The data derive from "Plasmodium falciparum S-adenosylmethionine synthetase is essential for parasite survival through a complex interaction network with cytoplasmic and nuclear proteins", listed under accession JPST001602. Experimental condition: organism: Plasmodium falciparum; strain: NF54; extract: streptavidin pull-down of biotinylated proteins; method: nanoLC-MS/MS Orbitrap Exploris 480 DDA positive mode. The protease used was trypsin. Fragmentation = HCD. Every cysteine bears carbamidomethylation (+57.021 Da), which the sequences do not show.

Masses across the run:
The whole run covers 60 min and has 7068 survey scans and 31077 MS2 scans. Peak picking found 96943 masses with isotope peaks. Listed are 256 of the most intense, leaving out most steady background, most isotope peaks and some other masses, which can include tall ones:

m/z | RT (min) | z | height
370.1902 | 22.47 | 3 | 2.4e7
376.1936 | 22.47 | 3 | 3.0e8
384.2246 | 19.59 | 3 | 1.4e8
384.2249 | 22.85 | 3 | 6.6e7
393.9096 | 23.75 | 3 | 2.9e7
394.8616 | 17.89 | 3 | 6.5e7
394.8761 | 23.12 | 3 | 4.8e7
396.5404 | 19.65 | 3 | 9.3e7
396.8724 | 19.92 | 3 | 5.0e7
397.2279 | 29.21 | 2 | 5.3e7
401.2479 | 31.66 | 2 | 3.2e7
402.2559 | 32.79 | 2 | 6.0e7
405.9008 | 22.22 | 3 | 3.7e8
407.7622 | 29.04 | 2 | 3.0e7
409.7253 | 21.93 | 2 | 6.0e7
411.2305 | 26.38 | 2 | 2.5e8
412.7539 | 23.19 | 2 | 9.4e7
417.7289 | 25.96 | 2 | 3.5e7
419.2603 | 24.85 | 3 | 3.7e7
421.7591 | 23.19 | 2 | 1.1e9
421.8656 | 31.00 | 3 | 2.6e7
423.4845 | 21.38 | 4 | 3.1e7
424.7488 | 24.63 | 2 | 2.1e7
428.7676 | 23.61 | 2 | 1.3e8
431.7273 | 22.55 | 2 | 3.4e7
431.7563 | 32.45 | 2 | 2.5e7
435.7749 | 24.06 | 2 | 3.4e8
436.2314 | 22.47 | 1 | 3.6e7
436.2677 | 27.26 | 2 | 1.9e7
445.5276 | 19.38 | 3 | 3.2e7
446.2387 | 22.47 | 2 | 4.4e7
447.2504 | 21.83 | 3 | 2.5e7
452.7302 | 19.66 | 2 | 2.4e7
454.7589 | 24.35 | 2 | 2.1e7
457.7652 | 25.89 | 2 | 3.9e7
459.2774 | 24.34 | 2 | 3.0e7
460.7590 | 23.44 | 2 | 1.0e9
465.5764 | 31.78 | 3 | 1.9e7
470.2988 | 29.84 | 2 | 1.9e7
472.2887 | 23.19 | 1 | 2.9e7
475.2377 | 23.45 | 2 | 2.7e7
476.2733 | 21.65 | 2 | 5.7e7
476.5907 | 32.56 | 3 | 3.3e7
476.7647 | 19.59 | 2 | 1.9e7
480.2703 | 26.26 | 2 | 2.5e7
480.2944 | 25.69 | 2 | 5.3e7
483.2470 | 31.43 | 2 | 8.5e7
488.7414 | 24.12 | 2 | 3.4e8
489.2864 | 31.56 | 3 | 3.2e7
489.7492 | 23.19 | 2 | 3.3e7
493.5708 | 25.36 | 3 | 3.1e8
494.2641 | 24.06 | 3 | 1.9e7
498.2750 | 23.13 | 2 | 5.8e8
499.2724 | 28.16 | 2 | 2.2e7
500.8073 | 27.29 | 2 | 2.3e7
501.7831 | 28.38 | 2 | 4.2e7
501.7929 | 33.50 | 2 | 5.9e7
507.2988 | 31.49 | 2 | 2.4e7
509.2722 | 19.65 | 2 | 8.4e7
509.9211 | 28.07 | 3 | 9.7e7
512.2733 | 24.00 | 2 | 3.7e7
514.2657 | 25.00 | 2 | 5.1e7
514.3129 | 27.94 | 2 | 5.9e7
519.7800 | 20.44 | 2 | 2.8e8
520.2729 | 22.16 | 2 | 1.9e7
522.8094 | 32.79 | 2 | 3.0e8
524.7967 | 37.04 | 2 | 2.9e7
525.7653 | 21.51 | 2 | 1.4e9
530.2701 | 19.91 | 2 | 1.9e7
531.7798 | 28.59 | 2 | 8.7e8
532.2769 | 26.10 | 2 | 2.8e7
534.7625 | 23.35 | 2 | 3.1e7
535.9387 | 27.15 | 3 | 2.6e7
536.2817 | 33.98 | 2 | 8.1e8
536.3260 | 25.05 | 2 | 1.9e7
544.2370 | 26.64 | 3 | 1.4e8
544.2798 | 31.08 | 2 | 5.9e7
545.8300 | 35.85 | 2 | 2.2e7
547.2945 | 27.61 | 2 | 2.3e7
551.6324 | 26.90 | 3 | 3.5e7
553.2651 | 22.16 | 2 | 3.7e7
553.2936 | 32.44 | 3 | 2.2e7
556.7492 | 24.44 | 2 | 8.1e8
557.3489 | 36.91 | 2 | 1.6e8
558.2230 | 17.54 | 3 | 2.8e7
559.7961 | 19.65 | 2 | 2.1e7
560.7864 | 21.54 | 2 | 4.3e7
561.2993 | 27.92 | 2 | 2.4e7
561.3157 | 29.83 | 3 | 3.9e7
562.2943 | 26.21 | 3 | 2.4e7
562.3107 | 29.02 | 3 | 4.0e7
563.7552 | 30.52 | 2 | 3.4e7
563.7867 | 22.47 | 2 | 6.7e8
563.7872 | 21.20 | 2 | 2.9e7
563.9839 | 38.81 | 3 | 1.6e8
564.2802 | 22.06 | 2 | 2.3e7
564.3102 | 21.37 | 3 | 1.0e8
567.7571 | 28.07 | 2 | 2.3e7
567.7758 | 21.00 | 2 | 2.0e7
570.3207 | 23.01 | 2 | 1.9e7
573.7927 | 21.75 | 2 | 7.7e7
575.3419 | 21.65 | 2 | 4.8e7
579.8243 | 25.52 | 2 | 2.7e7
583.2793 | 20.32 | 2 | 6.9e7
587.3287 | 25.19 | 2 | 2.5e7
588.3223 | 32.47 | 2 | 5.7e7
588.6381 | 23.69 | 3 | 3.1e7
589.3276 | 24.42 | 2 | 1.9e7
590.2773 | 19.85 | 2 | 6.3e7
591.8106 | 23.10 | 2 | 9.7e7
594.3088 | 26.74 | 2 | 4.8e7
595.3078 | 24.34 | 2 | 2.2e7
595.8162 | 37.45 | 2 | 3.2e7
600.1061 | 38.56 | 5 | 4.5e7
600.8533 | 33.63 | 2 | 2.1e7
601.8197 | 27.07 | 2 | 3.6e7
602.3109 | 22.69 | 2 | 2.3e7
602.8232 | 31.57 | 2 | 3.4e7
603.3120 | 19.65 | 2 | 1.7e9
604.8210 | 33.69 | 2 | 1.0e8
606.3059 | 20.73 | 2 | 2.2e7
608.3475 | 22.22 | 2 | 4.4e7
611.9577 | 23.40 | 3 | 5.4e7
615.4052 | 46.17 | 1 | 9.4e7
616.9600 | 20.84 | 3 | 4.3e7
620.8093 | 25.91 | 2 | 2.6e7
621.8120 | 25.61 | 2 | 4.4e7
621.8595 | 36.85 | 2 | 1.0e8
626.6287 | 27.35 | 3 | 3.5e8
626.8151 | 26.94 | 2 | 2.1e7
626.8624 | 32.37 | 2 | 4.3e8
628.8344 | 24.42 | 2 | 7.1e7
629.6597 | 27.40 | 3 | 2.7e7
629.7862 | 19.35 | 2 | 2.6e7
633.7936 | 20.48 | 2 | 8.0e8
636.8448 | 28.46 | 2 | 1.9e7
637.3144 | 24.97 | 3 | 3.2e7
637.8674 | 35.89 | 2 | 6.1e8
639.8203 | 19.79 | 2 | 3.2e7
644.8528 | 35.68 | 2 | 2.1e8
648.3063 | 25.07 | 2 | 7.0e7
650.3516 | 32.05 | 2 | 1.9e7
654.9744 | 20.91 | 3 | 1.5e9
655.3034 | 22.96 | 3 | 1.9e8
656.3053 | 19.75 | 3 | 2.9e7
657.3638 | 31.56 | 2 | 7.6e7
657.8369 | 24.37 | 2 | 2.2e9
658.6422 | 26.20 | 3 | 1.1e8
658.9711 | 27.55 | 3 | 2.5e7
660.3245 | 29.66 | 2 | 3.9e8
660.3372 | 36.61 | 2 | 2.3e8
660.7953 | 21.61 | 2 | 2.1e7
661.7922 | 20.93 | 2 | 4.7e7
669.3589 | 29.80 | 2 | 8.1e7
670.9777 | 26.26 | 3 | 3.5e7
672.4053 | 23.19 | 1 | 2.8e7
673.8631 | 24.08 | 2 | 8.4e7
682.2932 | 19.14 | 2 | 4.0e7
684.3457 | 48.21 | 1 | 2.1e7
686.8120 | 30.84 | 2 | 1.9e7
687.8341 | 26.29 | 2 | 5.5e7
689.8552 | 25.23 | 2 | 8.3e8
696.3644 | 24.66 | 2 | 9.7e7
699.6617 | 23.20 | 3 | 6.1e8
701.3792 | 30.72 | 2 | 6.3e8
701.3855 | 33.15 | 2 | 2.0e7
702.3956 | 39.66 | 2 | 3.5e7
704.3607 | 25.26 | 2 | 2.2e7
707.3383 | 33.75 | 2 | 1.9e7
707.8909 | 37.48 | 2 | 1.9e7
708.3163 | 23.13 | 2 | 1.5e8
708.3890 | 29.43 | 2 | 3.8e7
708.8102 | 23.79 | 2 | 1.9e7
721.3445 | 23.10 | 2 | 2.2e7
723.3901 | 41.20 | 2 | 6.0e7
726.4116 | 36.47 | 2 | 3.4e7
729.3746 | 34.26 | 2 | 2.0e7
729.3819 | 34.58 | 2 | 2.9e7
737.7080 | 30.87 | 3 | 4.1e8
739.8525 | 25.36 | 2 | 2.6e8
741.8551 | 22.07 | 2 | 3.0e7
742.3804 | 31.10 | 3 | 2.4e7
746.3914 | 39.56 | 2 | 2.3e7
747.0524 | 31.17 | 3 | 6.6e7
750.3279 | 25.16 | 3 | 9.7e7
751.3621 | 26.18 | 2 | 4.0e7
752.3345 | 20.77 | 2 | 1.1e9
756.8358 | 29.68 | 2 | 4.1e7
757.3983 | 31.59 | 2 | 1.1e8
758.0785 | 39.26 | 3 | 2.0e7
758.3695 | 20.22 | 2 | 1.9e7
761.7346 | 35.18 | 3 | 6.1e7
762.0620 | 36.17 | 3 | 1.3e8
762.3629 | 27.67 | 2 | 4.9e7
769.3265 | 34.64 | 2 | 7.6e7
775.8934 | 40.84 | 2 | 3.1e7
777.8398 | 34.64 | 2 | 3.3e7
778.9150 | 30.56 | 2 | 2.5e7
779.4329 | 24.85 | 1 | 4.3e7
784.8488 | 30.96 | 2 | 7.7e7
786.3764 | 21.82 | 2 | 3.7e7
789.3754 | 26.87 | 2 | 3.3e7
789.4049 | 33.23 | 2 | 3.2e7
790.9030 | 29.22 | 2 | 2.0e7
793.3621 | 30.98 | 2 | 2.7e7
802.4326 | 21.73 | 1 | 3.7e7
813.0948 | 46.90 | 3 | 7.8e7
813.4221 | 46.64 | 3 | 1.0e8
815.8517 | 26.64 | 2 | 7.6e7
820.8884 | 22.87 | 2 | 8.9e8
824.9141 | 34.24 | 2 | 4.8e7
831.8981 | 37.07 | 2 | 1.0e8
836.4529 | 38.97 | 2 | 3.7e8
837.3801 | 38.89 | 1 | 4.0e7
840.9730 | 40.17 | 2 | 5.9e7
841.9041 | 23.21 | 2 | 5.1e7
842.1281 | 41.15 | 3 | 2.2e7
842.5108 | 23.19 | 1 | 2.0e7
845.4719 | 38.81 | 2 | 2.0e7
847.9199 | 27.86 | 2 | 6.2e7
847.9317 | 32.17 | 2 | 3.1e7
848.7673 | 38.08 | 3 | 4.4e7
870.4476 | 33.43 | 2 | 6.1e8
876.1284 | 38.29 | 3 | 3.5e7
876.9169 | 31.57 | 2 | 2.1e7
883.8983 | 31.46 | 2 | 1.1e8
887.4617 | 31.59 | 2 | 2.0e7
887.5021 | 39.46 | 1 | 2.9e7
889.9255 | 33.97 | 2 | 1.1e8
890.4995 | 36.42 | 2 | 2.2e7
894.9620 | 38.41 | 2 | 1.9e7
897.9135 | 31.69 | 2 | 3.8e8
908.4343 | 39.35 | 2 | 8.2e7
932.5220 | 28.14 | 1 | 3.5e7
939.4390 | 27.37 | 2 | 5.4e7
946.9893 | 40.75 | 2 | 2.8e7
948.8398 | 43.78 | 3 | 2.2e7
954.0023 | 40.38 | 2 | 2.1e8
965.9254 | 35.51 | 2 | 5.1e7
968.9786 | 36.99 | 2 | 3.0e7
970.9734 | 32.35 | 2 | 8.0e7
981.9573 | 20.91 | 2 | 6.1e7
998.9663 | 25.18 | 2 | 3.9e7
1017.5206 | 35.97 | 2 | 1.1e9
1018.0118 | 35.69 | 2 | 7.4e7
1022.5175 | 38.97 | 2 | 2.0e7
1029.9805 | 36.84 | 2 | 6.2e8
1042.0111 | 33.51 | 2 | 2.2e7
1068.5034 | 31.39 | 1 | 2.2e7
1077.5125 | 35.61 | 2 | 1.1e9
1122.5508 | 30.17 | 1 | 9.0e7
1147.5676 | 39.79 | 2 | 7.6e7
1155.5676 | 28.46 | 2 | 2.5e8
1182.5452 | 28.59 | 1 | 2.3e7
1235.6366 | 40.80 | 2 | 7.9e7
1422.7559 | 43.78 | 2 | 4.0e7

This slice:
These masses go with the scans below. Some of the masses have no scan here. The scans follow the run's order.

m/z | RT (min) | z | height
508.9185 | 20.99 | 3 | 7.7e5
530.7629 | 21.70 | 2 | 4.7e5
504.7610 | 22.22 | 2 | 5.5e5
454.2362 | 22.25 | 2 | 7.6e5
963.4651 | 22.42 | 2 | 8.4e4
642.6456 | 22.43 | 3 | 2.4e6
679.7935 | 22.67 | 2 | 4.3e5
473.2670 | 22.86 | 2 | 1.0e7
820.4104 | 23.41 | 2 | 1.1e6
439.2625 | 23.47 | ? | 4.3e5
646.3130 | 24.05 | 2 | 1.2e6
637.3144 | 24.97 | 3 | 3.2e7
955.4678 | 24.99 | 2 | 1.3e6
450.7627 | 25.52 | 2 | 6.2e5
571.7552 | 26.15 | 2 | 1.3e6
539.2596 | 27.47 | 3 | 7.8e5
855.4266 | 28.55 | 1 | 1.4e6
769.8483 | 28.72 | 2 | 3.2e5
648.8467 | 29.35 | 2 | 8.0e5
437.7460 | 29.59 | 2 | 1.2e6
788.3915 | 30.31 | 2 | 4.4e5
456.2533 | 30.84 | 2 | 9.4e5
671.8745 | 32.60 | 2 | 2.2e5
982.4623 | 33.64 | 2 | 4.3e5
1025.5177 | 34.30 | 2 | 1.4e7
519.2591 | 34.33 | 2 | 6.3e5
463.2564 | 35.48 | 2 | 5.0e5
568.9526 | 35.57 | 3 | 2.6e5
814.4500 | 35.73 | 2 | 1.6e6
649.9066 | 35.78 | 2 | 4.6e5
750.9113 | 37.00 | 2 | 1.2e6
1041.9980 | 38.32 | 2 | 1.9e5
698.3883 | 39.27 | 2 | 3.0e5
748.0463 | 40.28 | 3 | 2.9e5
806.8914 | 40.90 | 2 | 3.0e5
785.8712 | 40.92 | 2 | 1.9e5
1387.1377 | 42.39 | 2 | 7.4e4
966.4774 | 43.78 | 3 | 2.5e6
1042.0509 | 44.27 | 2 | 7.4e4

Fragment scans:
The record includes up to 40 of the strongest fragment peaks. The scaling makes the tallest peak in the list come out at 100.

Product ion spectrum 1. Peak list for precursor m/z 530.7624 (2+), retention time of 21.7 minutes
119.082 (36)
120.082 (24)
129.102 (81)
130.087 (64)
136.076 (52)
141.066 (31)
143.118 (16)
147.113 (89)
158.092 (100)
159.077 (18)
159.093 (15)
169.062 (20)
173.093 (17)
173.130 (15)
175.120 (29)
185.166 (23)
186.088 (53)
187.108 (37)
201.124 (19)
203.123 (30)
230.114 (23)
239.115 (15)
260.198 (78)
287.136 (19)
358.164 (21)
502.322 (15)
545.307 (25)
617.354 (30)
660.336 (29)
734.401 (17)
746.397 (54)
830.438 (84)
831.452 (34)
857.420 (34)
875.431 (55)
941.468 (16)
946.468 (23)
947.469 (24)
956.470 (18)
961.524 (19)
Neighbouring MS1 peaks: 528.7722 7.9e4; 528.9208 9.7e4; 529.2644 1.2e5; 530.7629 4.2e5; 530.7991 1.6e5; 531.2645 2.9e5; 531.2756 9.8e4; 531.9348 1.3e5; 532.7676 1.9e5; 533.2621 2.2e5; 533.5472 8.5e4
Call: NAEEDLELK - 0.99
Peak identities: 129.102 = y1-18 | 130.087 = y1-17 | 147.113 = y1 | 158.092 = a2 | 169.062 = b2-17 | 186.088 = b2 | 260.198 = y2 | 287.136 = a3 | 358.164 = int(EDL) | 502.322 = y4 | 617.354 = y5 | 746.397 = y6 | 857.420 = y7-18 | 875.431 = y7 | 946.468 = y8 | 947.469 = y8 13C

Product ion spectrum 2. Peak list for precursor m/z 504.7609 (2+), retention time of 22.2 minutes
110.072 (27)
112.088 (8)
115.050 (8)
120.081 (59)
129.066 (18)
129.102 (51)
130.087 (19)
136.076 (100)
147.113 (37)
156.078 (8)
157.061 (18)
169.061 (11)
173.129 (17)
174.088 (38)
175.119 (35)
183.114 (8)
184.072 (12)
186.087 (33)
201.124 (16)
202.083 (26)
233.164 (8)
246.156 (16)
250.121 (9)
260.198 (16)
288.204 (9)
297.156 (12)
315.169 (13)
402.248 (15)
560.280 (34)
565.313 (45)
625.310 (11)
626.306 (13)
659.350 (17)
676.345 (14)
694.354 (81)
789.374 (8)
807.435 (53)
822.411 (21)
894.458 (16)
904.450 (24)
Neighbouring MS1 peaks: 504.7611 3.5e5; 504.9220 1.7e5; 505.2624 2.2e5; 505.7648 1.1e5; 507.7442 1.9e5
Call: NSLEYNLR - 0.99
Peak identities: 112.088 = Imm-R-17 | 136.076 = Imm-Y | 173.129 = int(SL-28) | 174.088 = a2 | 175.119 = y1 | 183.114 = int(SL-18) | 184.072 = b2-18 | 201.124 = int(SL) | 202.083 = b2 | 288.204 = y2 | 297.156 = b3-18 | 315.169 = b3 | 402.248 = y3 | 565.313 = y4 | 676.345 = y5-18 | 694.354 = y5 | 807.435 = y6

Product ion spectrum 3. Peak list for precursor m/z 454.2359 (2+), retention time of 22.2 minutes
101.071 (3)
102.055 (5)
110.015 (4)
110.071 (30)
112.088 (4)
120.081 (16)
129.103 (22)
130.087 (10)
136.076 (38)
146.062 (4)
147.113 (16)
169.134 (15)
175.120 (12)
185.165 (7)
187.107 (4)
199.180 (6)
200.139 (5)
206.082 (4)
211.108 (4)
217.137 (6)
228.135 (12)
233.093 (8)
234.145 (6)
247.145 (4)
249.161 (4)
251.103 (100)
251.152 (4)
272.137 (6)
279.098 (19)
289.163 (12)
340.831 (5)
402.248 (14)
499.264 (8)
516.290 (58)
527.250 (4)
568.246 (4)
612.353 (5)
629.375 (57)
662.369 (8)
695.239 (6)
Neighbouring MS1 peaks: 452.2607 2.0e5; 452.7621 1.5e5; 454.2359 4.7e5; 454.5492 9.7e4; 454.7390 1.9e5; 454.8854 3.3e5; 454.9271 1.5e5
Call: DYININR - 0.99
Peak identities: 112.088 = Imm-R-17 | 136.076 = Imm-Y | 175.120 = y1 | 200.139 = int(IN-28) | 228.135 = int(IN) | 251.103 = a2 | 272.137 = y2-17 | 279.098 = b2 | 289.163 = y2 | 402.248 = y3 | 499.264 = y4-17 | 516.290 = y4 | 612.353 = y5-17 | 629.375 = y5

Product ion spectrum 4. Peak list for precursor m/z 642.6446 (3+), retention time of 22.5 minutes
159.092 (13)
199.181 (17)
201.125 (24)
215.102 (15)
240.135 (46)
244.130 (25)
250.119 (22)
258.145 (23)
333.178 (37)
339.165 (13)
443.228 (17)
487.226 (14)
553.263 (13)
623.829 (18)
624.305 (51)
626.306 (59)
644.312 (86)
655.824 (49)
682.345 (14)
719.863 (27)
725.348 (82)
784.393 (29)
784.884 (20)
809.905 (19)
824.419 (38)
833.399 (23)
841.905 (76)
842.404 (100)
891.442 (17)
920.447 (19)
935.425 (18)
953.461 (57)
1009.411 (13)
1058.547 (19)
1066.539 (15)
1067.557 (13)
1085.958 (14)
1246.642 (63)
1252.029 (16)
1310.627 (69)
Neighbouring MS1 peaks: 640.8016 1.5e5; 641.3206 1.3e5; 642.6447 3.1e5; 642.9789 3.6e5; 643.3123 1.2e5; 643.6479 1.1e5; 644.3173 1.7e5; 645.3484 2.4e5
Call: SGVDEKPM[Oxidation]IEVTYQGEK - 0.99
Peak identities: 201.125 = int(VT) | 215.102 = int(VD) | 244.130 = b3 | 258.145 = y2-18 | 333.178 = y3 | 443.228 = y4-18 | 487.226 = int(PM[Oxidation]IE) | 624.305 = y5 | 655.824 = y11^2 | 719.863 = y12^2 | 725.348 = y6 | 784.393 = y13^2 | 809.905 = y14-64^2 | 824.419 = y7 | 833.399 = y14-17^2 | 841.905 = y14^2 | 842.404 = y14^2 13C | 891.442 = y15^2 | 953.461 = y8 | 1066.539 = y9 | 1246.642 = y11-64 | 1310.627 = y11

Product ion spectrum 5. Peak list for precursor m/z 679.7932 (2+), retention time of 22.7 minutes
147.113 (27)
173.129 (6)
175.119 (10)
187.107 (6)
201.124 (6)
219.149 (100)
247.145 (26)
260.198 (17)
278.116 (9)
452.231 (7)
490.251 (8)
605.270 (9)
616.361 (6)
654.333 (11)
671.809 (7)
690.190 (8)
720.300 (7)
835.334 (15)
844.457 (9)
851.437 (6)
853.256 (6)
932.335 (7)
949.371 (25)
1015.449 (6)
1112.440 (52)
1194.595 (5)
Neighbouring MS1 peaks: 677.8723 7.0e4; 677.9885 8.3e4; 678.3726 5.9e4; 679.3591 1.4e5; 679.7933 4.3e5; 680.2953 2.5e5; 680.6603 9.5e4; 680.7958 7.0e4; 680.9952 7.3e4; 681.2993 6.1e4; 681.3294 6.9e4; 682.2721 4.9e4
Call: FVYNDDDDDLK - 0.99
Peak identities: 147.113 = y1 | 219.149 = a2 | 247.145 = b2 | 260.198 = y2 | 278.116 = int(YN) | 490.251 = y4 | 720.300 = y6 | 835.334 = y7 | 949.371 = y8 | 1112.440 = y9

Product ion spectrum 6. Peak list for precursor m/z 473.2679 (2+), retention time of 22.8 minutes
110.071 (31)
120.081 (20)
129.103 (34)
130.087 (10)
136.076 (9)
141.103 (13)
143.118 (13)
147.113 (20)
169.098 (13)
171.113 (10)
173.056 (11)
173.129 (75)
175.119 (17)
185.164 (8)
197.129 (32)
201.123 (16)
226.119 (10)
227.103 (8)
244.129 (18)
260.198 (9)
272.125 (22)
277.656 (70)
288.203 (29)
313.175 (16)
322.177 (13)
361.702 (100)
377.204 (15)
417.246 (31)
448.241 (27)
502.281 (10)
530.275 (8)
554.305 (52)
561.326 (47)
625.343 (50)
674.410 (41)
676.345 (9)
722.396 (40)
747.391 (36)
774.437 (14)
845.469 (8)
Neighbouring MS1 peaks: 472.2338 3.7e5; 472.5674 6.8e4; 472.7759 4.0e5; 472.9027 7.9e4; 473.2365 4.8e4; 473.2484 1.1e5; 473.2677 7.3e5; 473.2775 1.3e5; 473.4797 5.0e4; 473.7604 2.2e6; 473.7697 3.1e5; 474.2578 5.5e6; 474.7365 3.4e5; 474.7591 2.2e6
Call: N[Deamidated]GVIIATEK - 0.98
Peak identities: 129.103 = y1-18 | 130.087 = y1-17 | 147.113 = y1 | 173.056 = b2 | 244.129 = a3 | 272.125 = b3 | 377.204 = y3 | 448.241 = y4 | 561.326 = y5 | 674.410 = y6

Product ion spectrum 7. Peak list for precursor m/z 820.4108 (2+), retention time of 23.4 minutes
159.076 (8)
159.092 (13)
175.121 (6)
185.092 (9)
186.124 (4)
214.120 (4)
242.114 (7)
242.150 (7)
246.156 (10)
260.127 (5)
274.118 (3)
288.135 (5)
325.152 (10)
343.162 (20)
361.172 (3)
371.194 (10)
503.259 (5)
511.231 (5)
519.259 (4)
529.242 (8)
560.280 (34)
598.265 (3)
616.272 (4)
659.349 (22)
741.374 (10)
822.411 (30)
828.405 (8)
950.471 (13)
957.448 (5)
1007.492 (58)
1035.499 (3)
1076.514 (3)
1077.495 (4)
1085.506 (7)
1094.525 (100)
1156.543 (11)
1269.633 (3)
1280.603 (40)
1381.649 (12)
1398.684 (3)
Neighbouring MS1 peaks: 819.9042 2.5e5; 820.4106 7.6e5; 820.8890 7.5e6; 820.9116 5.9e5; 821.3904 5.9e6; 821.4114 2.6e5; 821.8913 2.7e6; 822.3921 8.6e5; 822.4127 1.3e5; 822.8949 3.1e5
Call: LQEIAQESPPGSMPR - 0.99
Peak identities: 175.121 = y1 | 242.150 = b2 | 371.194 = b3 | 741.374 = y7 | 828.405 = y8 | 957.448 = y9 | 1085.506 = y10 | 1156.543 = y11 | 1269.633 = y12 | 1381.649 = y13-17 | 1398.684 = y13

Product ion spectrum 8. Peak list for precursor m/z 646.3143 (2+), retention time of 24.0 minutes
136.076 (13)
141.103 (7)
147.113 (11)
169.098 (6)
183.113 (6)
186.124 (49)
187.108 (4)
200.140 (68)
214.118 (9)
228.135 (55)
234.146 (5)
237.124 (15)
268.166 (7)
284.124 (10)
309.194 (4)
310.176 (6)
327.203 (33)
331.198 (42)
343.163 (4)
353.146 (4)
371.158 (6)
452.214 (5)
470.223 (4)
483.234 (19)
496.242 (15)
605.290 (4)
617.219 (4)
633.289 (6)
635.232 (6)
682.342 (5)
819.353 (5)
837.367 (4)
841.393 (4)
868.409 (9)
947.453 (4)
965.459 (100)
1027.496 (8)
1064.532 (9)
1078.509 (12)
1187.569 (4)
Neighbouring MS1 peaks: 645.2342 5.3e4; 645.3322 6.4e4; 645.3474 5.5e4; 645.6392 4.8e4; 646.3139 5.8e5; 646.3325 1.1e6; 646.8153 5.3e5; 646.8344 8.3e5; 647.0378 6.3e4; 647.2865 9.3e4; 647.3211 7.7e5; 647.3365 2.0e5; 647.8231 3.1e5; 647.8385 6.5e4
Call: NVEEDNFIPSK - 0.99
Peak identities: 147.113 = y1 | 186.124 = a2 | 214.118 = b2 | 234.146 = y2 | 331.198 = y3 | 343.163 = b3 | 1078.509 = y9
Probably mixed in: NLVPGESVYGEK, charge 2, m/z 646.33; its peaks: 228.135 = b2 | 327.203 = b3 | 496.242 = y4 | 682.342 = y6 | 868.409 = y8 | 965.459 = y9 | 1064.532 = y10

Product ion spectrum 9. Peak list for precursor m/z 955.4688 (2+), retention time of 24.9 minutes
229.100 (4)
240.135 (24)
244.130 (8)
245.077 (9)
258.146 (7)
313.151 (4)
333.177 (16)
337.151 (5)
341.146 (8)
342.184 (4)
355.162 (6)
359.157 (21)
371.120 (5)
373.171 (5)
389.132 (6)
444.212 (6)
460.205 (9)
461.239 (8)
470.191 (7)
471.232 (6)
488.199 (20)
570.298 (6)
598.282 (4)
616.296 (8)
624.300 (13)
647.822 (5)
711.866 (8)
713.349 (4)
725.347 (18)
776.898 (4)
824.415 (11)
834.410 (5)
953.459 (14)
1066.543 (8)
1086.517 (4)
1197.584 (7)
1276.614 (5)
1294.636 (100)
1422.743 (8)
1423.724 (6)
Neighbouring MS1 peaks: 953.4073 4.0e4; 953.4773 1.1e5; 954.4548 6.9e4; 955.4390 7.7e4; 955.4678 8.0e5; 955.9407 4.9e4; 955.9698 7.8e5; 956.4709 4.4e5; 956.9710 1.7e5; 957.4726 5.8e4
Relative to scan 4, the neutral mass is about 15.99 Da lighter. The peaks in common include scan 4's b3, y3, y5, y6, y7, y8 and y9. Moved by the same mass, divided by the ion's charge: that scan's y11 to 1294.636, y11^2 to 647.822, y12^2 to 711.866.
Call: SGVDEKPMIEVTYQGEK - 0.99
Peak identities: 229.100 = int(PM) | 244.130 = b3 | 245.077 = int(DE) | 258.146 = y2-18 | 333.177 = y3 | 341.146 = b4-18 | 342.184 = int(PMI) | 355.162 = int(DEK-18) | 359.157 = b4 | 373.171 = int(DEK) | 444.212 = y4-17 | 460.205 = a5 | 461.239 = y4 | 470.191 = b5-18 | 488.199 = b5 | 570.298 = int(PMIEV) | 598.282 = b6-18 | 616.296 = b6 | 624.300 = y5 | 647.822 = y11^2 | 711.866 = y12^2 | 713.349 = b7 | 725.347 = y6 | 824.415 = y7 | 953.459 = y8 | 1066.543 = y9 | 1086.517 = b10 | 1197.584 = y10 | 1294.636 = y11 | 1422.743 = y12

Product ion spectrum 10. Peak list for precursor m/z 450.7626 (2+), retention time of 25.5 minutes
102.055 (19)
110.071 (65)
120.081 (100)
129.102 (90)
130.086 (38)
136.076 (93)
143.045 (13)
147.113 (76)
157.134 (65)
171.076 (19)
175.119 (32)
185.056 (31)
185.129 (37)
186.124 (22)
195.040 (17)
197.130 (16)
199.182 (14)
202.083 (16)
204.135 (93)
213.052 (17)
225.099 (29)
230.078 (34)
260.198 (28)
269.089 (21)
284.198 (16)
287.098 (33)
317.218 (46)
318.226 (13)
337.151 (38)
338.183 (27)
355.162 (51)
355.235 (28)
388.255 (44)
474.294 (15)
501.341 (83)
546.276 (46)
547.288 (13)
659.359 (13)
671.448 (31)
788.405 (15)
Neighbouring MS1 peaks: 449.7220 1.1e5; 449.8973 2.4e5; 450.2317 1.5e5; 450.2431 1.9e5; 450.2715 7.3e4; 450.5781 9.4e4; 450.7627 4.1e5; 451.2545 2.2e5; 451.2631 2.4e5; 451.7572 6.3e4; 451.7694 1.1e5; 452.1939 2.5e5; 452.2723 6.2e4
Call: DNGIIAIGK - 0.99
Peak identities: 129.102 = y1-18 | 130.086 = y1-17 | 147.113 = y1 | 186.124 = y2-18 | 202.083 = a2 | 204.135 = y2 | 213.052 = b2-17 | 230.078 = b2 | 269.089 = b3-18 | 284.198 = int(GII) | 287.098 = b3 | 317.218 = y3 | 355.235 = int(GIIA) | 388.255 = y4 | 501.341 = y5 | 671.448 = y7

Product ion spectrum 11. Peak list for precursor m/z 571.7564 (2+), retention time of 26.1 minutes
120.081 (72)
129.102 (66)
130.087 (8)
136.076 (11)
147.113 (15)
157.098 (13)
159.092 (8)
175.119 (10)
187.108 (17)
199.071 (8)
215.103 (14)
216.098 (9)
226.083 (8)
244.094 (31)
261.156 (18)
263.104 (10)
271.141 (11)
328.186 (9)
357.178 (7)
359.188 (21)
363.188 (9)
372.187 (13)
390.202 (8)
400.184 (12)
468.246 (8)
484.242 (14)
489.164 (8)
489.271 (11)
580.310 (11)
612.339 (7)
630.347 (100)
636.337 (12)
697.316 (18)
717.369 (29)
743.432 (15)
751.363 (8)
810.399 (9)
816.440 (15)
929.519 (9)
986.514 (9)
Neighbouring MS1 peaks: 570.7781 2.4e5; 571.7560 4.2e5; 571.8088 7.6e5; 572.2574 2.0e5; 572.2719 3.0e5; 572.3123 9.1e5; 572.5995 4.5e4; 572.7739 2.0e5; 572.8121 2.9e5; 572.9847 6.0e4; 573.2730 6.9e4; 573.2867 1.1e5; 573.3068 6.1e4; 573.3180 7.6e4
Call: EDFDFVENK - 0.99
Peak identities: 120.081 = Imm-F | 129.102 = y1-18 | 130.087 = y1-17 | 147.113 = y1 | 261.156 = y2 | 372.187 = y3-18 | 390.202 = y3 | 489.164 = b4-18 | 489.271 = y4 | 636.337 = y5 | 751.363 = y6
Probably mixed in: GVNEIPGLTDK, charge 2, m/z 571.81; its peaks: 157.098 = b2 | 271.141 = b3 | 363.188 = y3 | 400.184 = b4 | 630.347 = y6 | 743.432 = y7 | 986.514 = y9

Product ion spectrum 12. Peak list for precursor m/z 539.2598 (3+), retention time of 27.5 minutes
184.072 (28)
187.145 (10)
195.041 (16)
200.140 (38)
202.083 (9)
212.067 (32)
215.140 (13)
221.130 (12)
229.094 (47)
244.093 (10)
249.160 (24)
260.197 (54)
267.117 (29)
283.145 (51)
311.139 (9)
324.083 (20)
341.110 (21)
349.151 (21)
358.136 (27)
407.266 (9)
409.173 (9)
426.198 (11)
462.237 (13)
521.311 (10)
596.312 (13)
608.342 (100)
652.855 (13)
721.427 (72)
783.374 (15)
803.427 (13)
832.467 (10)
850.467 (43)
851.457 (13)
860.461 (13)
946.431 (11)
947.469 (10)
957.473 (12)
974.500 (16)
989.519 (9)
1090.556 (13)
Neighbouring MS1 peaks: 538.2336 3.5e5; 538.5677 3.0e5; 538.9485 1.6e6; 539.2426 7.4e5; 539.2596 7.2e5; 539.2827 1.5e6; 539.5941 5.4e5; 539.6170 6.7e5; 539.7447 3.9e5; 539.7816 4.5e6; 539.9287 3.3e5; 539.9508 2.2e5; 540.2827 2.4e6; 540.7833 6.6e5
Call: NIEENEHIFDDIK - 0.60
Peak identities: 200.140 = a2 | 260.197 = y2

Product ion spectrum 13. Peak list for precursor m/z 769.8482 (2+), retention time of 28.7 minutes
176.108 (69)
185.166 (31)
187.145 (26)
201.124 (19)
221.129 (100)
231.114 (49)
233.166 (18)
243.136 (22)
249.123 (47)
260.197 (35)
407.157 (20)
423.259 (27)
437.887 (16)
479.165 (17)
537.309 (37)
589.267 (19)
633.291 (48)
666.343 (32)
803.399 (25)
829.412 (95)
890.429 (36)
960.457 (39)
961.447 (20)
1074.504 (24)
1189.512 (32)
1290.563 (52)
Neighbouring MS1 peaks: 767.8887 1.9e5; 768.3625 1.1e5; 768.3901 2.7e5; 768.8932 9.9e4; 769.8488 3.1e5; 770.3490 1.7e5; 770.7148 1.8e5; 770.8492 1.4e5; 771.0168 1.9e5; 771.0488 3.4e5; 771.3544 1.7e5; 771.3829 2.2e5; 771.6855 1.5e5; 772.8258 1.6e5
Call: FTTDNMYENYIK - 0.99
Peak identities: 221.129 = a2 | 231.114 = b2-18 | 249.123 = b2 | 260.197 = y2 | 407.157 = int(YEN) | 423.259 = y3 | 537.309 = y4 | 666.343 = y5 | 829.412 = y6 | 960.457 = y7 | 1074.504 = y8 | 1189.512 = y9 | 1290.563 = y10

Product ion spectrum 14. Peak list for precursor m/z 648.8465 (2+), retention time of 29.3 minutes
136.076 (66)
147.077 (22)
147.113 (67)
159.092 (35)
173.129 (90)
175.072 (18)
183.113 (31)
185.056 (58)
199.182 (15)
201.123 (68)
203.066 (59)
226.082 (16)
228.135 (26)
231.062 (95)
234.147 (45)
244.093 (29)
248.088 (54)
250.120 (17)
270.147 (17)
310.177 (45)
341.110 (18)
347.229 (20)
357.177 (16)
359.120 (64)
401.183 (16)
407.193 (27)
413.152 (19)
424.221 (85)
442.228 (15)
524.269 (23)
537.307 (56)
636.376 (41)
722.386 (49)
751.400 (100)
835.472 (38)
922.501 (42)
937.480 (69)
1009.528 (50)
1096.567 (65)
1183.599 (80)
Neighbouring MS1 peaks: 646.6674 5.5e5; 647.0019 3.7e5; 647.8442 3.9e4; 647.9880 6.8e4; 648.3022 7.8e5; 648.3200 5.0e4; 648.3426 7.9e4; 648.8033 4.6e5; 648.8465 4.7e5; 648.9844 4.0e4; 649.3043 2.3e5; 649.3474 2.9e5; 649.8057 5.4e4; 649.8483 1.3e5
Call: ISSSSLNNFLSK - 0.99
Peak identities: 147.113 = y1 | 173.129 = a2 | 183.113 = b2-18 | 201.123 = b2 | 234.147 = y2 | 270.147 = b3-18 | 347.229 = y3 | 357.177 = b4-18 | 722.386 = y6 | 835.472 = y7 | 922.501 = y8 | 1009.528 = y9 | 1096.567 = y10 | 1183.599 = y11

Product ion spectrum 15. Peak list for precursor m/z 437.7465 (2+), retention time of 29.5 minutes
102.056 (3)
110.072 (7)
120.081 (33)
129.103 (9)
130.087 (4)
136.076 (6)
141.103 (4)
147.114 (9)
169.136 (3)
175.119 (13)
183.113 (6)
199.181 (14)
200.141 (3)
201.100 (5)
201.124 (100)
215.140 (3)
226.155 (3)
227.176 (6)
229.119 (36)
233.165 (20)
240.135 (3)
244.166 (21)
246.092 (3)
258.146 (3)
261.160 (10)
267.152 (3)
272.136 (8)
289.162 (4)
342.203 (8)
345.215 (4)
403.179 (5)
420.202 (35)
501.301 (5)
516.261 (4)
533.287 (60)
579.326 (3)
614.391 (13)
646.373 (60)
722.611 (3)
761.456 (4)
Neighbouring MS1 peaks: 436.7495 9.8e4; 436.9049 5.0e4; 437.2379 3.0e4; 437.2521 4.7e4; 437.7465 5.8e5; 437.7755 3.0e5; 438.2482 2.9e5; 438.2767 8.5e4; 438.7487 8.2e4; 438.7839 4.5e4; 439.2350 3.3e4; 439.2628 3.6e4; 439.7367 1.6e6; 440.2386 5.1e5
Call: DLLLMNR - 0.99
Peak identities: 175.119 = y1 | 199.181 = int(LL-28) | 201.124 = a2 | 227.176 = int(LL) | 229.119 = b2 | 246.092 = int(MN) | 272.136 = y2-17 | 289.162 = y2 | 342.203 = b3 | 403.179 = y3-17 | 420.202 = y3 | 516.261 = y4-17 | 533.287 = y4 | 646.373 = y5

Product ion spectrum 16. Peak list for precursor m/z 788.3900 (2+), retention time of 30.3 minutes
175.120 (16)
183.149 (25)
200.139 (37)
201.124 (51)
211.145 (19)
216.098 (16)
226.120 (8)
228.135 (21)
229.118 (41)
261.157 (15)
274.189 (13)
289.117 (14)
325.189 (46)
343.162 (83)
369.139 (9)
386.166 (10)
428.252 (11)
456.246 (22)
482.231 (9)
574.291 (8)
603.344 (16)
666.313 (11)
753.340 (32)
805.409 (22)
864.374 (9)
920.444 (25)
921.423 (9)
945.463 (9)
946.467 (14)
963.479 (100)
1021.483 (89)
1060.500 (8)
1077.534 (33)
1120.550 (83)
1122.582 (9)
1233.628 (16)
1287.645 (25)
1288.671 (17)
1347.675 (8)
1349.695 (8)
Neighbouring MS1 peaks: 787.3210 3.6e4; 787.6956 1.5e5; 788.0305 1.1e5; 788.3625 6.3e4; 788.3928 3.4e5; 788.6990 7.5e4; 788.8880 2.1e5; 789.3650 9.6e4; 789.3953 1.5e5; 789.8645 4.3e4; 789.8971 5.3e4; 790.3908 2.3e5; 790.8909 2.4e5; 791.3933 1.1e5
Call: SSNPLNPISFEENK - 0.99
Peak identities: 261.157 = y2 | 289.117 = b3 | 325.189 = int(NPL) | 369.139 = b4-17 | 386.166 = b4 | 482.231 = b5-17 | 574.291 = int(PISFE) | 666.313 = y5 | 753.340 = y6 | 805.409 = b8-18 | 945.463 = y8-18 | 946.467 = y8-17 | 963.479 = y8 | 1060.500 = y9-17 | 1077.534 = y9 | 1287.645 = y11
Probably mixed in: DINIVTDSDSIEVR, charge 2, m/z 788.40; its peaks: 175.120 = y1 | 229.118 = b2 | 274.189 = y2 | 343.162 = b3 | 456.246 = b4 | 603.344 = y5 | 1021.483 = y9 | 1120.550 = y10 | 1233.628 = y11 | 1347.675 = y12

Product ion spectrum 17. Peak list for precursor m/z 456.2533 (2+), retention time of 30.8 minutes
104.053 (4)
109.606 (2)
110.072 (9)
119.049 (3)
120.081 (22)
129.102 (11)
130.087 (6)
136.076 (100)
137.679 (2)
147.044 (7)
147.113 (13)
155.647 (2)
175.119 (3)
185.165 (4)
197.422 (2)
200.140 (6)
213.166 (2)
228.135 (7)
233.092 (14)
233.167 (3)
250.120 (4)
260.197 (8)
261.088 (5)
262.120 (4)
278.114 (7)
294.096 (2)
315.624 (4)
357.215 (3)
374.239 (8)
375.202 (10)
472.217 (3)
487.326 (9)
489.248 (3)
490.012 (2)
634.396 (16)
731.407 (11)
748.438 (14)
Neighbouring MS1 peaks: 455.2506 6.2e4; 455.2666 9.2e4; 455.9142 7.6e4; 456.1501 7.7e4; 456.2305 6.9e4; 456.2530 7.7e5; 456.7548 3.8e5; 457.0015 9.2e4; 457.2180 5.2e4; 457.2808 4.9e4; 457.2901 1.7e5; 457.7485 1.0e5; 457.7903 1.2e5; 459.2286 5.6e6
Call: YNFLNIK - 0.80 / YNFLNLK - 0.20
Leucine and isoleucine cannot be told apart here.
Peak identities for the first candidate: 120.081 = Imm-F | 129.102 = y1-18 | 130.087 = y1-17 | 136.076 = Imm-Y | 147.113 = y1 | 200.140 = int(LN-28) | 228.135 = int(LN) | 250.120 = a2 | 260.197 = y2 | 261.088 = b2-17 | 262.120 = int(NF) | 278.114 = b2 | 357.215 = y3-17 | 374.239 = y3 | 375.202 = int(NFL) | 487.326 = y4 | 489.248 = int(NFLN) | 634.396 = y5 | 731.407 = y6-17 | 748.438 = y6

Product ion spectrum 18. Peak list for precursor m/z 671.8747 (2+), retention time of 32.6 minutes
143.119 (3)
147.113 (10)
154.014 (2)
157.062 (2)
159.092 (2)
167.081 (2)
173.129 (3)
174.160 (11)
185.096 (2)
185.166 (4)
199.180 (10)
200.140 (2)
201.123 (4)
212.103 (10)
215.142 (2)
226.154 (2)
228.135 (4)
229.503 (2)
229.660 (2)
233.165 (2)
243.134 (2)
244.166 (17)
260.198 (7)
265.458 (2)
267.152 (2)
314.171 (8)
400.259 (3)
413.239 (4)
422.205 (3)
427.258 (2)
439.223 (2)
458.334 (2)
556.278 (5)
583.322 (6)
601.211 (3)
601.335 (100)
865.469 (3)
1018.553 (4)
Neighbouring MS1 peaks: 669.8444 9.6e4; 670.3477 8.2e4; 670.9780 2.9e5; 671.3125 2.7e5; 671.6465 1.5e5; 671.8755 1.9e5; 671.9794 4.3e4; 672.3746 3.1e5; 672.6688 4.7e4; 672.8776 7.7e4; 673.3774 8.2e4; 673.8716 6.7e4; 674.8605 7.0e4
Call: PNLNIDYIGVPK - 0.99
Peak identities: 147.113 = y1 | 212.103 = b2 | 226.154 = y2-18 | 244.166 = y2 | 400.259 = y4 | 422.205 = b4-17 | 439.223 = b4 | 1018.553 = y9

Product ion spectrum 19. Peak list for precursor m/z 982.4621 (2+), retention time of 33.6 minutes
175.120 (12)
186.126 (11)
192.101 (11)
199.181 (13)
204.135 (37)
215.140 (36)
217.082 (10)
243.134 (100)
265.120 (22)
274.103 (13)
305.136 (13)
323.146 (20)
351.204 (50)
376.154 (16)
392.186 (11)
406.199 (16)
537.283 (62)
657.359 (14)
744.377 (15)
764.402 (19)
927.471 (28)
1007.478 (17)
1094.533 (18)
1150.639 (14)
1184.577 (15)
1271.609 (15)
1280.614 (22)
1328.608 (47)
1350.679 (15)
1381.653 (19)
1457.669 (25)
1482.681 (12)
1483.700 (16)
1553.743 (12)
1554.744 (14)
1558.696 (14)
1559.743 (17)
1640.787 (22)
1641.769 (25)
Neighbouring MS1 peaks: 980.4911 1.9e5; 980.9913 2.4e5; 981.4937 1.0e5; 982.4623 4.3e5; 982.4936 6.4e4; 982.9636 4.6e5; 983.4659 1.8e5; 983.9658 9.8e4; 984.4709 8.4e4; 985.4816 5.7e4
Call: IEYTEGSEQYNIWFGK - 0.99
Peak identities: 186.126 = y2-18 | 204.135 = y2 | 215.140 = a2 | 217.082 = int(SE) | 243.134 = b2 | 265.120 = int(YT) | 274.103 = int(EGS) | 351.204 = y3 | 406.199 = b3 | 537.283 = y4 | 764.402 = y6 | 927.471 = y7 | 1184.577 = y9 | 1271.609 = y10 | 1457.669 = y12 | 1558.696 = y13

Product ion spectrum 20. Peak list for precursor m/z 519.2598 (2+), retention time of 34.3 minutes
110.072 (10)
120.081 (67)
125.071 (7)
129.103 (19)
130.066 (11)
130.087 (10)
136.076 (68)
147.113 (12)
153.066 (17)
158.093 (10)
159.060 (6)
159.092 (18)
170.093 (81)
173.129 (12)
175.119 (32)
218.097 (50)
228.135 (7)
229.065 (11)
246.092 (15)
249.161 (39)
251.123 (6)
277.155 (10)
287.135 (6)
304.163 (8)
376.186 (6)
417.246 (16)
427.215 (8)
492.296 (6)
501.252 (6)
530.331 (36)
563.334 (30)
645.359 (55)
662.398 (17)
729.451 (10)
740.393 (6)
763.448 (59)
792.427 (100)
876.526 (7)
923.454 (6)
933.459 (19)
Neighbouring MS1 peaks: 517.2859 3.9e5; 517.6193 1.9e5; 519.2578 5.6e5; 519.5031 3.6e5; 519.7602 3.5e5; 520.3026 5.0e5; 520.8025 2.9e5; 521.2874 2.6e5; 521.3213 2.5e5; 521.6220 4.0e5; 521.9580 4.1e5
Call: NMFDLIER - 0.99
Peak identities: 120.081 = Imm-F | 158.093 = y1-17 | 175.119 = y1 | 218.097 = a2 | 229.065 = b2-17 | 246.092 = b2 | 287.135 = y2-17 | 304.163 = y2 | 376.186 = int(FDL) | 417.246 = y3 | 530.331 = y4 | 645.359 = y5 | 792.427 = y6

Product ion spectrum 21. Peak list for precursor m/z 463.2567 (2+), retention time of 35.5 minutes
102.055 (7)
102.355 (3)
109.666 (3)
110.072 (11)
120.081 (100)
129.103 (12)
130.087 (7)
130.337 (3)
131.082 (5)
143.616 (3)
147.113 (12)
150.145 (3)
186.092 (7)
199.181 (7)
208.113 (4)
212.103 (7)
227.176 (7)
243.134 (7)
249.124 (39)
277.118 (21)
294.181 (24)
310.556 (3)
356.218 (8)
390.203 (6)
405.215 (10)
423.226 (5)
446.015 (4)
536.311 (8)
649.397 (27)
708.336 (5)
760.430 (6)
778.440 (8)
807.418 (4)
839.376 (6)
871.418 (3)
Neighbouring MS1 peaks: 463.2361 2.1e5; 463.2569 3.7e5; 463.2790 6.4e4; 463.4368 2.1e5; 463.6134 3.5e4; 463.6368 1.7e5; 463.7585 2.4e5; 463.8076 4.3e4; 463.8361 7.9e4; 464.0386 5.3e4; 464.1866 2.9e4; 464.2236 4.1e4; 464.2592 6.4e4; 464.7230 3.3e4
Call: FELLEFK - 0.99
Peak identities: 102.055 = Imm-E | 120.081 = Imm-F | 129.103 = y1-18 | 130.087 = y1-17 | 147.113 = y1 | 199.181 = int(LL-28) | 227.176 = int(LL) | 243.134 = int(EL) | 249.124 = a2 | 277.118 = b2 | 294.181 = y2 | 356.218 = int(ELL) | 390.203 = b3 | 405.215 = y3-18 | 423.226 = y3 | 536.311 = y4 | 649.397 = y5 | 760.430 = y6-18 | 778.440 = y6

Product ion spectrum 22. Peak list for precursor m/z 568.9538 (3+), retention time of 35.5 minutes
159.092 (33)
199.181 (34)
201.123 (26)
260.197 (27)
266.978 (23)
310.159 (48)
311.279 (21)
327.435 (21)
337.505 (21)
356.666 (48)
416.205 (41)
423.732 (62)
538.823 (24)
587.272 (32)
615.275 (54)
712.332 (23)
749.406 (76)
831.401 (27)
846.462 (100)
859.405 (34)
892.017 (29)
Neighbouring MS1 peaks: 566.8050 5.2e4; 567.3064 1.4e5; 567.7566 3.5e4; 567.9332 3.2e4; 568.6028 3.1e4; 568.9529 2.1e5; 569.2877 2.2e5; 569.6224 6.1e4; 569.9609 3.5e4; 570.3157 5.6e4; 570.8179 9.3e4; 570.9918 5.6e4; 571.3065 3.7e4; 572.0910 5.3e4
Call: GCLHFPFPSSDSLIK - 0.90
Peak identities: 201.123 = int(SL) | 260.197 = y2 | 356.666 = b6^2 | 423.732 = y8^2 | 587.272 = int(PSSDSL) | 615.275 = b5 | 712.332 = b6 | 749.406 = y7 | 831.401 = a7 | 846.462 = y8 | 859.405 = b7

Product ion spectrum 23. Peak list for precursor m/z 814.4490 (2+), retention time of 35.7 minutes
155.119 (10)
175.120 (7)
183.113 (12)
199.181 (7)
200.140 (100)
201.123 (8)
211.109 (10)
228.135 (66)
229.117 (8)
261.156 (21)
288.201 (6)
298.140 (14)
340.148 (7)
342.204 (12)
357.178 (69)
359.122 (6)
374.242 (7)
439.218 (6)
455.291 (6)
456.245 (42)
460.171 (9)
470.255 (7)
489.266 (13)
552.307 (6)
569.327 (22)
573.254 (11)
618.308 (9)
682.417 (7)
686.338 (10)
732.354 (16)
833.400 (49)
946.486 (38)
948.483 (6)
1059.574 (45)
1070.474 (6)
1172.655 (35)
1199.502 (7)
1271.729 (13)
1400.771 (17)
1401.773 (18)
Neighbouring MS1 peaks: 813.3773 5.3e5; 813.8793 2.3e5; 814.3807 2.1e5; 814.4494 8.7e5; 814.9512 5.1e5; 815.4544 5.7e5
Call: NIEVLLITNEDINK - 0.99
Peak identities: 200.140 = a2 | 201.123 = int(EV-28) | 211.109 = b2-17 | 228.135 = b2 | 229.117 = int(EV) | 261.156 = y2 | 340.148 = b3-17 | 342.204 = int(IEV) | 357.178 = b3 | 359.122 = int(NED) | 374.242 = y3 | 439.218 = b4-17 | 456.245 = b4 | 460.171 = int(TNED) | 489.266 = y4 | 552.307 = b5-17 | 569.327 = b5 | 618.308 = y5 | 682.417 = b6 | 732.354 = y6 | 833.400 = y7 | 946.486 = y8 | 1059.574 = y9 | 1172.655 = y10 | 1271.729 = y11 | 1400.771 = y12 | 1401.773 = y12 13C

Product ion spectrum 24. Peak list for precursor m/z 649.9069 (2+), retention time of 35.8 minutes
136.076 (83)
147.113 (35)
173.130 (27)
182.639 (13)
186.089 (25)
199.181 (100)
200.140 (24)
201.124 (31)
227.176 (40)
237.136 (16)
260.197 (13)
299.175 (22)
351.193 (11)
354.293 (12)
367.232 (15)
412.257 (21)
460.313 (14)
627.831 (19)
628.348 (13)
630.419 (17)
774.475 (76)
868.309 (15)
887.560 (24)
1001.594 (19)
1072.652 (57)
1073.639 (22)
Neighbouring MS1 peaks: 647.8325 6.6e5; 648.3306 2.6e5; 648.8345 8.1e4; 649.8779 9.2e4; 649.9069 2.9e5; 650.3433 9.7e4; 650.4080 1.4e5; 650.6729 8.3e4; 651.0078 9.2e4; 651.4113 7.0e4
Call: IIANIGSGISILK - 0.99
Peak identities: 147.113 = y1 | 173.130 = int(IS-28) | 186.089 = int(AN) | 199.181 = a2 | 201.124 = int(IS) | 227.176 = b2 | 260.197 = y2 | 299.175 = int(IAN) | 412.257 = b4 | 460.313 = y4 | 630.419 = y6 | 774.475 = y8 | 887.560 = y9 | 1001.594 = y10

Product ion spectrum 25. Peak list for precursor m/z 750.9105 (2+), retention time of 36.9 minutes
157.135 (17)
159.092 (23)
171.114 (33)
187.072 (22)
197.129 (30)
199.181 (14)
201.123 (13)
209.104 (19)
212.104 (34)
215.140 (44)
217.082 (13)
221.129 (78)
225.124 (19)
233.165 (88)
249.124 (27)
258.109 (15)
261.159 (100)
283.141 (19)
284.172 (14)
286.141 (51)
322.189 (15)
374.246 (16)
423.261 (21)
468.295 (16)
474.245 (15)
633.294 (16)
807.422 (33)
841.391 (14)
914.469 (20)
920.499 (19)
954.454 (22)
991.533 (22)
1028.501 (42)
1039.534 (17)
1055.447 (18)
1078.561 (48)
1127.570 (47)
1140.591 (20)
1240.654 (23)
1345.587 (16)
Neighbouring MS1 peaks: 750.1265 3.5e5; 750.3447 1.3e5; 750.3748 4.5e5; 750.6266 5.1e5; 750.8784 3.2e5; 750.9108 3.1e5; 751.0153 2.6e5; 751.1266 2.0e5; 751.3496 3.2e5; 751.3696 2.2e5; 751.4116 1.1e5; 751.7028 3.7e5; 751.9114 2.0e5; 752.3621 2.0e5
Call: FLIVNYNDVLYK - 0.90
Peak identities: 233.165 = a2 | 261.159 = b2 | 374.246 = b3 | 423.261 = y3 | 914.469 = y7 | 1028.501 = y8 | 1078.561 = b9 | 1127.570 = y9 | 1240.654 = y10

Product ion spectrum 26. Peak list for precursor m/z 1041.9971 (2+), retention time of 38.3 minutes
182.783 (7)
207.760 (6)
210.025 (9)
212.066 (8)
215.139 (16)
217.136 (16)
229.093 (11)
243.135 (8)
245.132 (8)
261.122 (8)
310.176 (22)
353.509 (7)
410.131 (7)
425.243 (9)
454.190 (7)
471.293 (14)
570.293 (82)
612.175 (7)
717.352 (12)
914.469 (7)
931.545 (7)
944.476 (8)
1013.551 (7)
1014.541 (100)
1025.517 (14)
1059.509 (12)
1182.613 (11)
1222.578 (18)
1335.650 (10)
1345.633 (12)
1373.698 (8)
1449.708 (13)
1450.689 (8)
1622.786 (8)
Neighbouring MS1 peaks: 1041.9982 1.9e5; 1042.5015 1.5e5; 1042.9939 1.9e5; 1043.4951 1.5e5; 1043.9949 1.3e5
Call: LENNYNIYDNLFPYYK - 0.99
Peak identities: 215.139 = a2 | 229.093 = int(NN) | 243.135 = b2 | 261.122 = int(PY) | 310.176 = y2 | 454.190 = b4-17 | 570.293 = y4 | 717.352 = y5 | 944.476 = y7 | 1059.509 = y8 | 1222.578 = y9 | 1335.650 = y10 | 1449.708 = y11

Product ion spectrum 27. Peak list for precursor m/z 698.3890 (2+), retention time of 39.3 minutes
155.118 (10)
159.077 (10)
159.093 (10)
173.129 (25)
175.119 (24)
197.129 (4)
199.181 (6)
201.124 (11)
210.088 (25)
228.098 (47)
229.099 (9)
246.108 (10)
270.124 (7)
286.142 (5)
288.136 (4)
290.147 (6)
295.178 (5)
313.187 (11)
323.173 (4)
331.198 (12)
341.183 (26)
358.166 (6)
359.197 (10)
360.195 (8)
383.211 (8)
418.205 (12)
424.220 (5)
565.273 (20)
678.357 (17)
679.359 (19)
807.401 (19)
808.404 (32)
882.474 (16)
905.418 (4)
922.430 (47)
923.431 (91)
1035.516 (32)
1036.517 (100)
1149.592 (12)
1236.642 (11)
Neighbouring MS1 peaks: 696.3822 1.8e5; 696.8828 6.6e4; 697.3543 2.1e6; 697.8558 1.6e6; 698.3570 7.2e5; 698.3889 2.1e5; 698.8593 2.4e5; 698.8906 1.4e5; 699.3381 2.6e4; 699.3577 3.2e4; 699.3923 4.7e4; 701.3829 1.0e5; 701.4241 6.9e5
Call: WTILPVYVNYK - 0.90
Peak identities: 159.093 = Imm-W | 270.124 = b2-18 | 288.136 = b2 | 383.211 = b3-18 | 424.220 = y3 | 882.474 = y7
Probably mixed in: ASSIIDELFQDR, charge 2, m/z 697.35; its peaks: 159.077 = b2 | 175.119 = y1 | 246.108 = b3 | 290.147 = y2 | 418.205 = y3 | 565.273 = y4 | 678.357 = y5 | 807.401 = y6 | 922.430 = y7 | 1035.516 = y8

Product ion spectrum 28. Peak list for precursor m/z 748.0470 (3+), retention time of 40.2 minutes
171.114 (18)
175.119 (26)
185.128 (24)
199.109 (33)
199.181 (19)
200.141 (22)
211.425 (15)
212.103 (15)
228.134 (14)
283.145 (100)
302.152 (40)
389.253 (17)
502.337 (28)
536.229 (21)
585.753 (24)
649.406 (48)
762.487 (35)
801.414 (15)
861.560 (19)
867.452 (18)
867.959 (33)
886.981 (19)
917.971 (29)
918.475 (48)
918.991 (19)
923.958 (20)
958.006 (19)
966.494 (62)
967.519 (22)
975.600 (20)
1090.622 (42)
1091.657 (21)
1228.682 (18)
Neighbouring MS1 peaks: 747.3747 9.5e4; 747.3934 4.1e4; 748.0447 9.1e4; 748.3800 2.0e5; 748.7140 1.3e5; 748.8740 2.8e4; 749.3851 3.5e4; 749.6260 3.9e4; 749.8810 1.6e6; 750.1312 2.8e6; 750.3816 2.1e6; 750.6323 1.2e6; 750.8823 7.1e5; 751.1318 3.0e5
Call: YFPTFEETHDNVIFIITR - 0.99
Peak identities: 171.114 = int(PT-28) | 175.119 = y1 | 199.109 = int(PT) | 283.145 = a2 | 389.253 = y3 | 502.337 = y4 | 649.406 = y5 | 762.487 = y6 | 861.560 = y7 | 867.452 = y14^2 | 867.959 = y14^2 13C | 917.971 = y15^2 | 918.475 = y15^2 13C | 966.494 = y16^2 | 975.600 = y8 | 1090.622 = y9

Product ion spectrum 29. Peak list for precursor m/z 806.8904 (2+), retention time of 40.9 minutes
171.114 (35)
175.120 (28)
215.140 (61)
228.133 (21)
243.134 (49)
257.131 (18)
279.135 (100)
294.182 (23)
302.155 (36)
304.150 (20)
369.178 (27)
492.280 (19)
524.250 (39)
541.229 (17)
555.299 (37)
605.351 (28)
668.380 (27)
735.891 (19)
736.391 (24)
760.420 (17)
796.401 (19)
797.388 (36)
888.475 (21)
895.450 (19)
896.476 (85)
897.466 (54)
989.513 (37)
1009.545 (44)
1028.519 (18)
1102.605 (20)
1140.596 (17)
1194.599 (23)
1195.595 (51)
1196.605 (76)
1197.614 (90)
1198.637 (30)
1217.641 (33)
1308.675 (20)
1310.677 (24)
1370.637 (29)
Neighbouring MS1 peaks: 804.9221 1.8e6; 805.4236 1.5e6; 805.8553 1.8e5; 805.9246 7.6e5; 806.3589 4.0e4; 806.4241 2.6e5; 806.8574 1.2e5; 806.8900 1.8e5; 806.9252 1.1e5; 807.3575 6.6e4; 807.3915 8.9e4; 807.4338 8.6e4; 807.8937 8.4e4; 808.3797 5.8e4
Call: IEDNNMDIINFFK - 0.90
Peak identities: 215.140 = a2 | 243.134 = b2 | 294.182 = y2 | 555.299 = y4 | 668.380 = y5 | 896.476 = y7 | 1370.637 = y11

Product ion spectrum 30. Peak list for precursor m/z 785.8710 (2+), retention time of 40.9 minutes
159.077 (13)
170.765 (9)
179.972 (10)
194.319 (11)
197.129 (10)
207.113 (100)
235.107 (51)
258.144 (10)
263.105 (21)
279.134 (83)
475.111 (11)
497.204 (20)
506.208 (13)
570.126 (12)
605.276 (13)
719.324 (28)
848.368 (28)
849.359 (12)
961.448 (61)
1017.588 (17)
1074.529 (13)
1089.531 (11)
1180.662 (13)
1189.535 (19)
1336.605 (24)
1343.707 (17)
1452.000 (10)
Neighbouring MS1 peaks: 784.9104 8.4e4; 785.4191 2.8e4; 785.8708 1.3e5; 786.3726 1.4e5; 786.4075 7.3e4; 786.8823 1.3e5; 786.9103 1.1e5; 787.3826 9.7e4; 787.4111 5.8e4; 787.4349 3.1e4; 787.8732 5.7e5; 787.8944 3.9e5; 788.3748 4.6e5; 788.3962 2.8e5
Call: SFFDILENVDDEK - 0.99
Peak identities: 207.113 = a2 | 235.107 = b2 | 258.144 = y2-18 | 497.204 = b4 | 506.208 = y4 | 605.276 = y5 | 719.324 = y6 | 848.368 = y7 | 961.448 = y8 | 1074.529 = y9 | 1189.535 = y10 | 1336.605 = y11

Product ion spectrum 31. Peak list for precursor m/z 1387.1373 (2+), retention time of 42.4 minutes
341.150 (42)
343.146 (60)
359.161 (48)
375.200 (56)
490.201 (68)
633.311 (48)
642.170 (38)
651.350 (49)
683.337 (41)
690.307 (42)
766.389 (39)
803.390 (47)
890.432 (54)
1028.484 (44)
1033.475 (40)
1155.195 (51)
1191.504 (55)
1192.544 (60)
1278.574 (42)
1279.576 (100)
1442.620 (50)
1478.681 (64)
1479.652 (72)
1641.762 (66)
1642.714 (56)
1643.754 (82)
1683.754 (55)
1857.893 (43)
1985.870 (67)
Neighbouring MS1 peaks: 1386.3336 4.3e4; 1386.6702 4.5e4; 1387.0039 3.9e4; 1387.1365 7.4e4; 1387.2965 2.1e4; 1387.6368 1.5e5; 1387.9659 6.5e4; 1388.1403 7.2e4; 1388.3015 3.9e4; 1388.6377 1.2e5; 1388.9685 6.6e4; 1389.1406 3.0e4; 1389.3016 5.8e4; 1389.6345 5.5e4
Call: MGATEISVEDVYSLSYFDDYINNK - 0.90
Peak identities: 343.146 = b4-18 | 359.161 = int(GATE) | 375.200 = y3 | 490.201 = b5 | 651.350 = y5 | 690.307 = b7 | 766.389 = y6 | 1028.484 = y8 | 1033.475 = y17-18^2 | 1278.574 = y10 | 1478.681 = y12 | 1641.762 = y13

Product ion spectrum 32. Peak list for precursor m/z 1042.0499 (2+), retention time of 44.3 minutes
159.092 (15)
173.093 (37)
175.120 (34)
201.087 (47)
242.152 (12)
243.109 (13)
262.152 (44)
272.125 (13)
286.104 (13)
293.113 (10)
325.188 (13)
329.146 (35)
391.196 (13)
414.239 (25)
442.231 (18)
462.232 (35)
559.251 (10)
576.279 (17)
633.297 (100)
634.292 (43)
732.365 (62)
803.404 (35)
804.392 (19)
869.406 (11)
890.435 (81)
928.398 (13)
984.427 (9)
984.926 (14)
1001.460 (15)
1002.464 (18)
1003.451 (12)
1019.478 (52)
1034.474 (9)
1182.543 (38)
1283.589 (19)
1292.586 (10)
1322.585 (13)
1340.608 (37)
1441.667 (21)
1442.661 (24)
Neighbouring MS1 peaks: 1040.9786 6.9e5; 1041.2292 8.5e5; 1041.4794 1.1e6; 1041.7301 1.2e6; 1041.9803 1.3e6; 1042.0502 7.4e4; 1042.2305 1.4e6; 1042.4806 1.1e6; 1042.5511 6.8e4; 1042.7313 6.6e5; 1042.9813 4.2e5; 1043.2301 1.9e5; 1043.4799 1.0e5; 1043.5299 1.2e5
Call: no peptide assigned

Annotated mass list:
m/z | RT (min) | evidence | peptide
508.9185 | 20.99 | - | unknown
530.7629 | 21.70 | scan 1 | NAEEDLELK
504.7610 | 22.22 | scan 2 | NSLEYNLR
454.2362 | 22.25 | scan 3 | DYININR
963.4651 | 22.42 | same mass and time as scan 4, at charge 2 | SGVDEKPM[Oxidation]IEVTYQGEK
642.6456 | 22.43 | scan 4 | SGVDEKPM[Oxidation]IEVTYQGEK
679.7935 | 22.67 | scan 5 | FVYNDDDDDLK
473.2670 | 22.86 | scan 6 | N[Deamidated]GVIIATEK
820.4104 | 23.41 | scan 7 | LQEIAQESPPGSMPR
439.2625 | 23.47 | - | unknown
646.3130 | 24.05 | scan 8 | NVEEDNFIPSK
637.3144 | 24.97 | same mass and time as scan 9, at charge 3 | SGVDEKPMIEVTYQGEK
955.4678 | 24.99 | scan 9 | SGVDEKPMIEVTYQGEK
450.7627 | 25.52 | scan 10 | DNGIIAIGK
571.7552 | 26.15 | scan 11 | EDFDFVENK
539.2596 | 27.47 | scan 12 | NIEENEHIFDDIK (uncertain)
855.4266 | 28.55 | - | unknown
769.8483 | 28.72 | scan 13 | FTTDNMYENYIK
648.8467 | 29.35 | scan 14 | ISSSSLNNFLSK
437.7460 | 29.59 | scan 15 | DLLLMNR
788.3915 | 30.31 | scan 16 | SSNPLNPISFEENK
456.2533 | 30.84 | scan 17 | YNFLNIK (I or L uncertain)
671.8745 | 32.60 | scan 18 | PNLNIDYIGVPK
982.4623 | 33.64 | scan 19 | IEYTEGSEQYNIWFGK
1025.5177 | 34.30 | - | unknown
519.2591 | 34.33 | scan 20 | NMFDLIER
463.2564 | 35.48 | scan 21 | FELLEFK
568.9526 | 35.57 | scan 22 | GCLHFPFPSSDSLIK
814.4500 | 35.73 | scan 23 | NIEVLLITNEDINK
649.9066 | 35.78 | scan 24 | IIANIGSGISILK
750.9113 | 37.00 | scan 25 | FLIVNYNDVLYK
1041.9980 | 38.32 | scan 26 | LENNYNIYDNLFPYYK
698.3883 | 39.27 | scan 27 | WTILPVYVNYK
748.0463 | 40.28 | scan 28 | YFPTFEETHDNVIFIITR
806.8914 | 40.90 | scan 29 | IEDNNMDIINFFK
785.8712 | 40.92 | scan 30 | SFFDILENVDDEK
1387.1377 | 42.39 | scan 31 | MGATEISVEDVYSLSYFDDYINNK
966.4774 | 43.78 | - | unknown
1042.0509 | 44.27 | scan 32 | unknown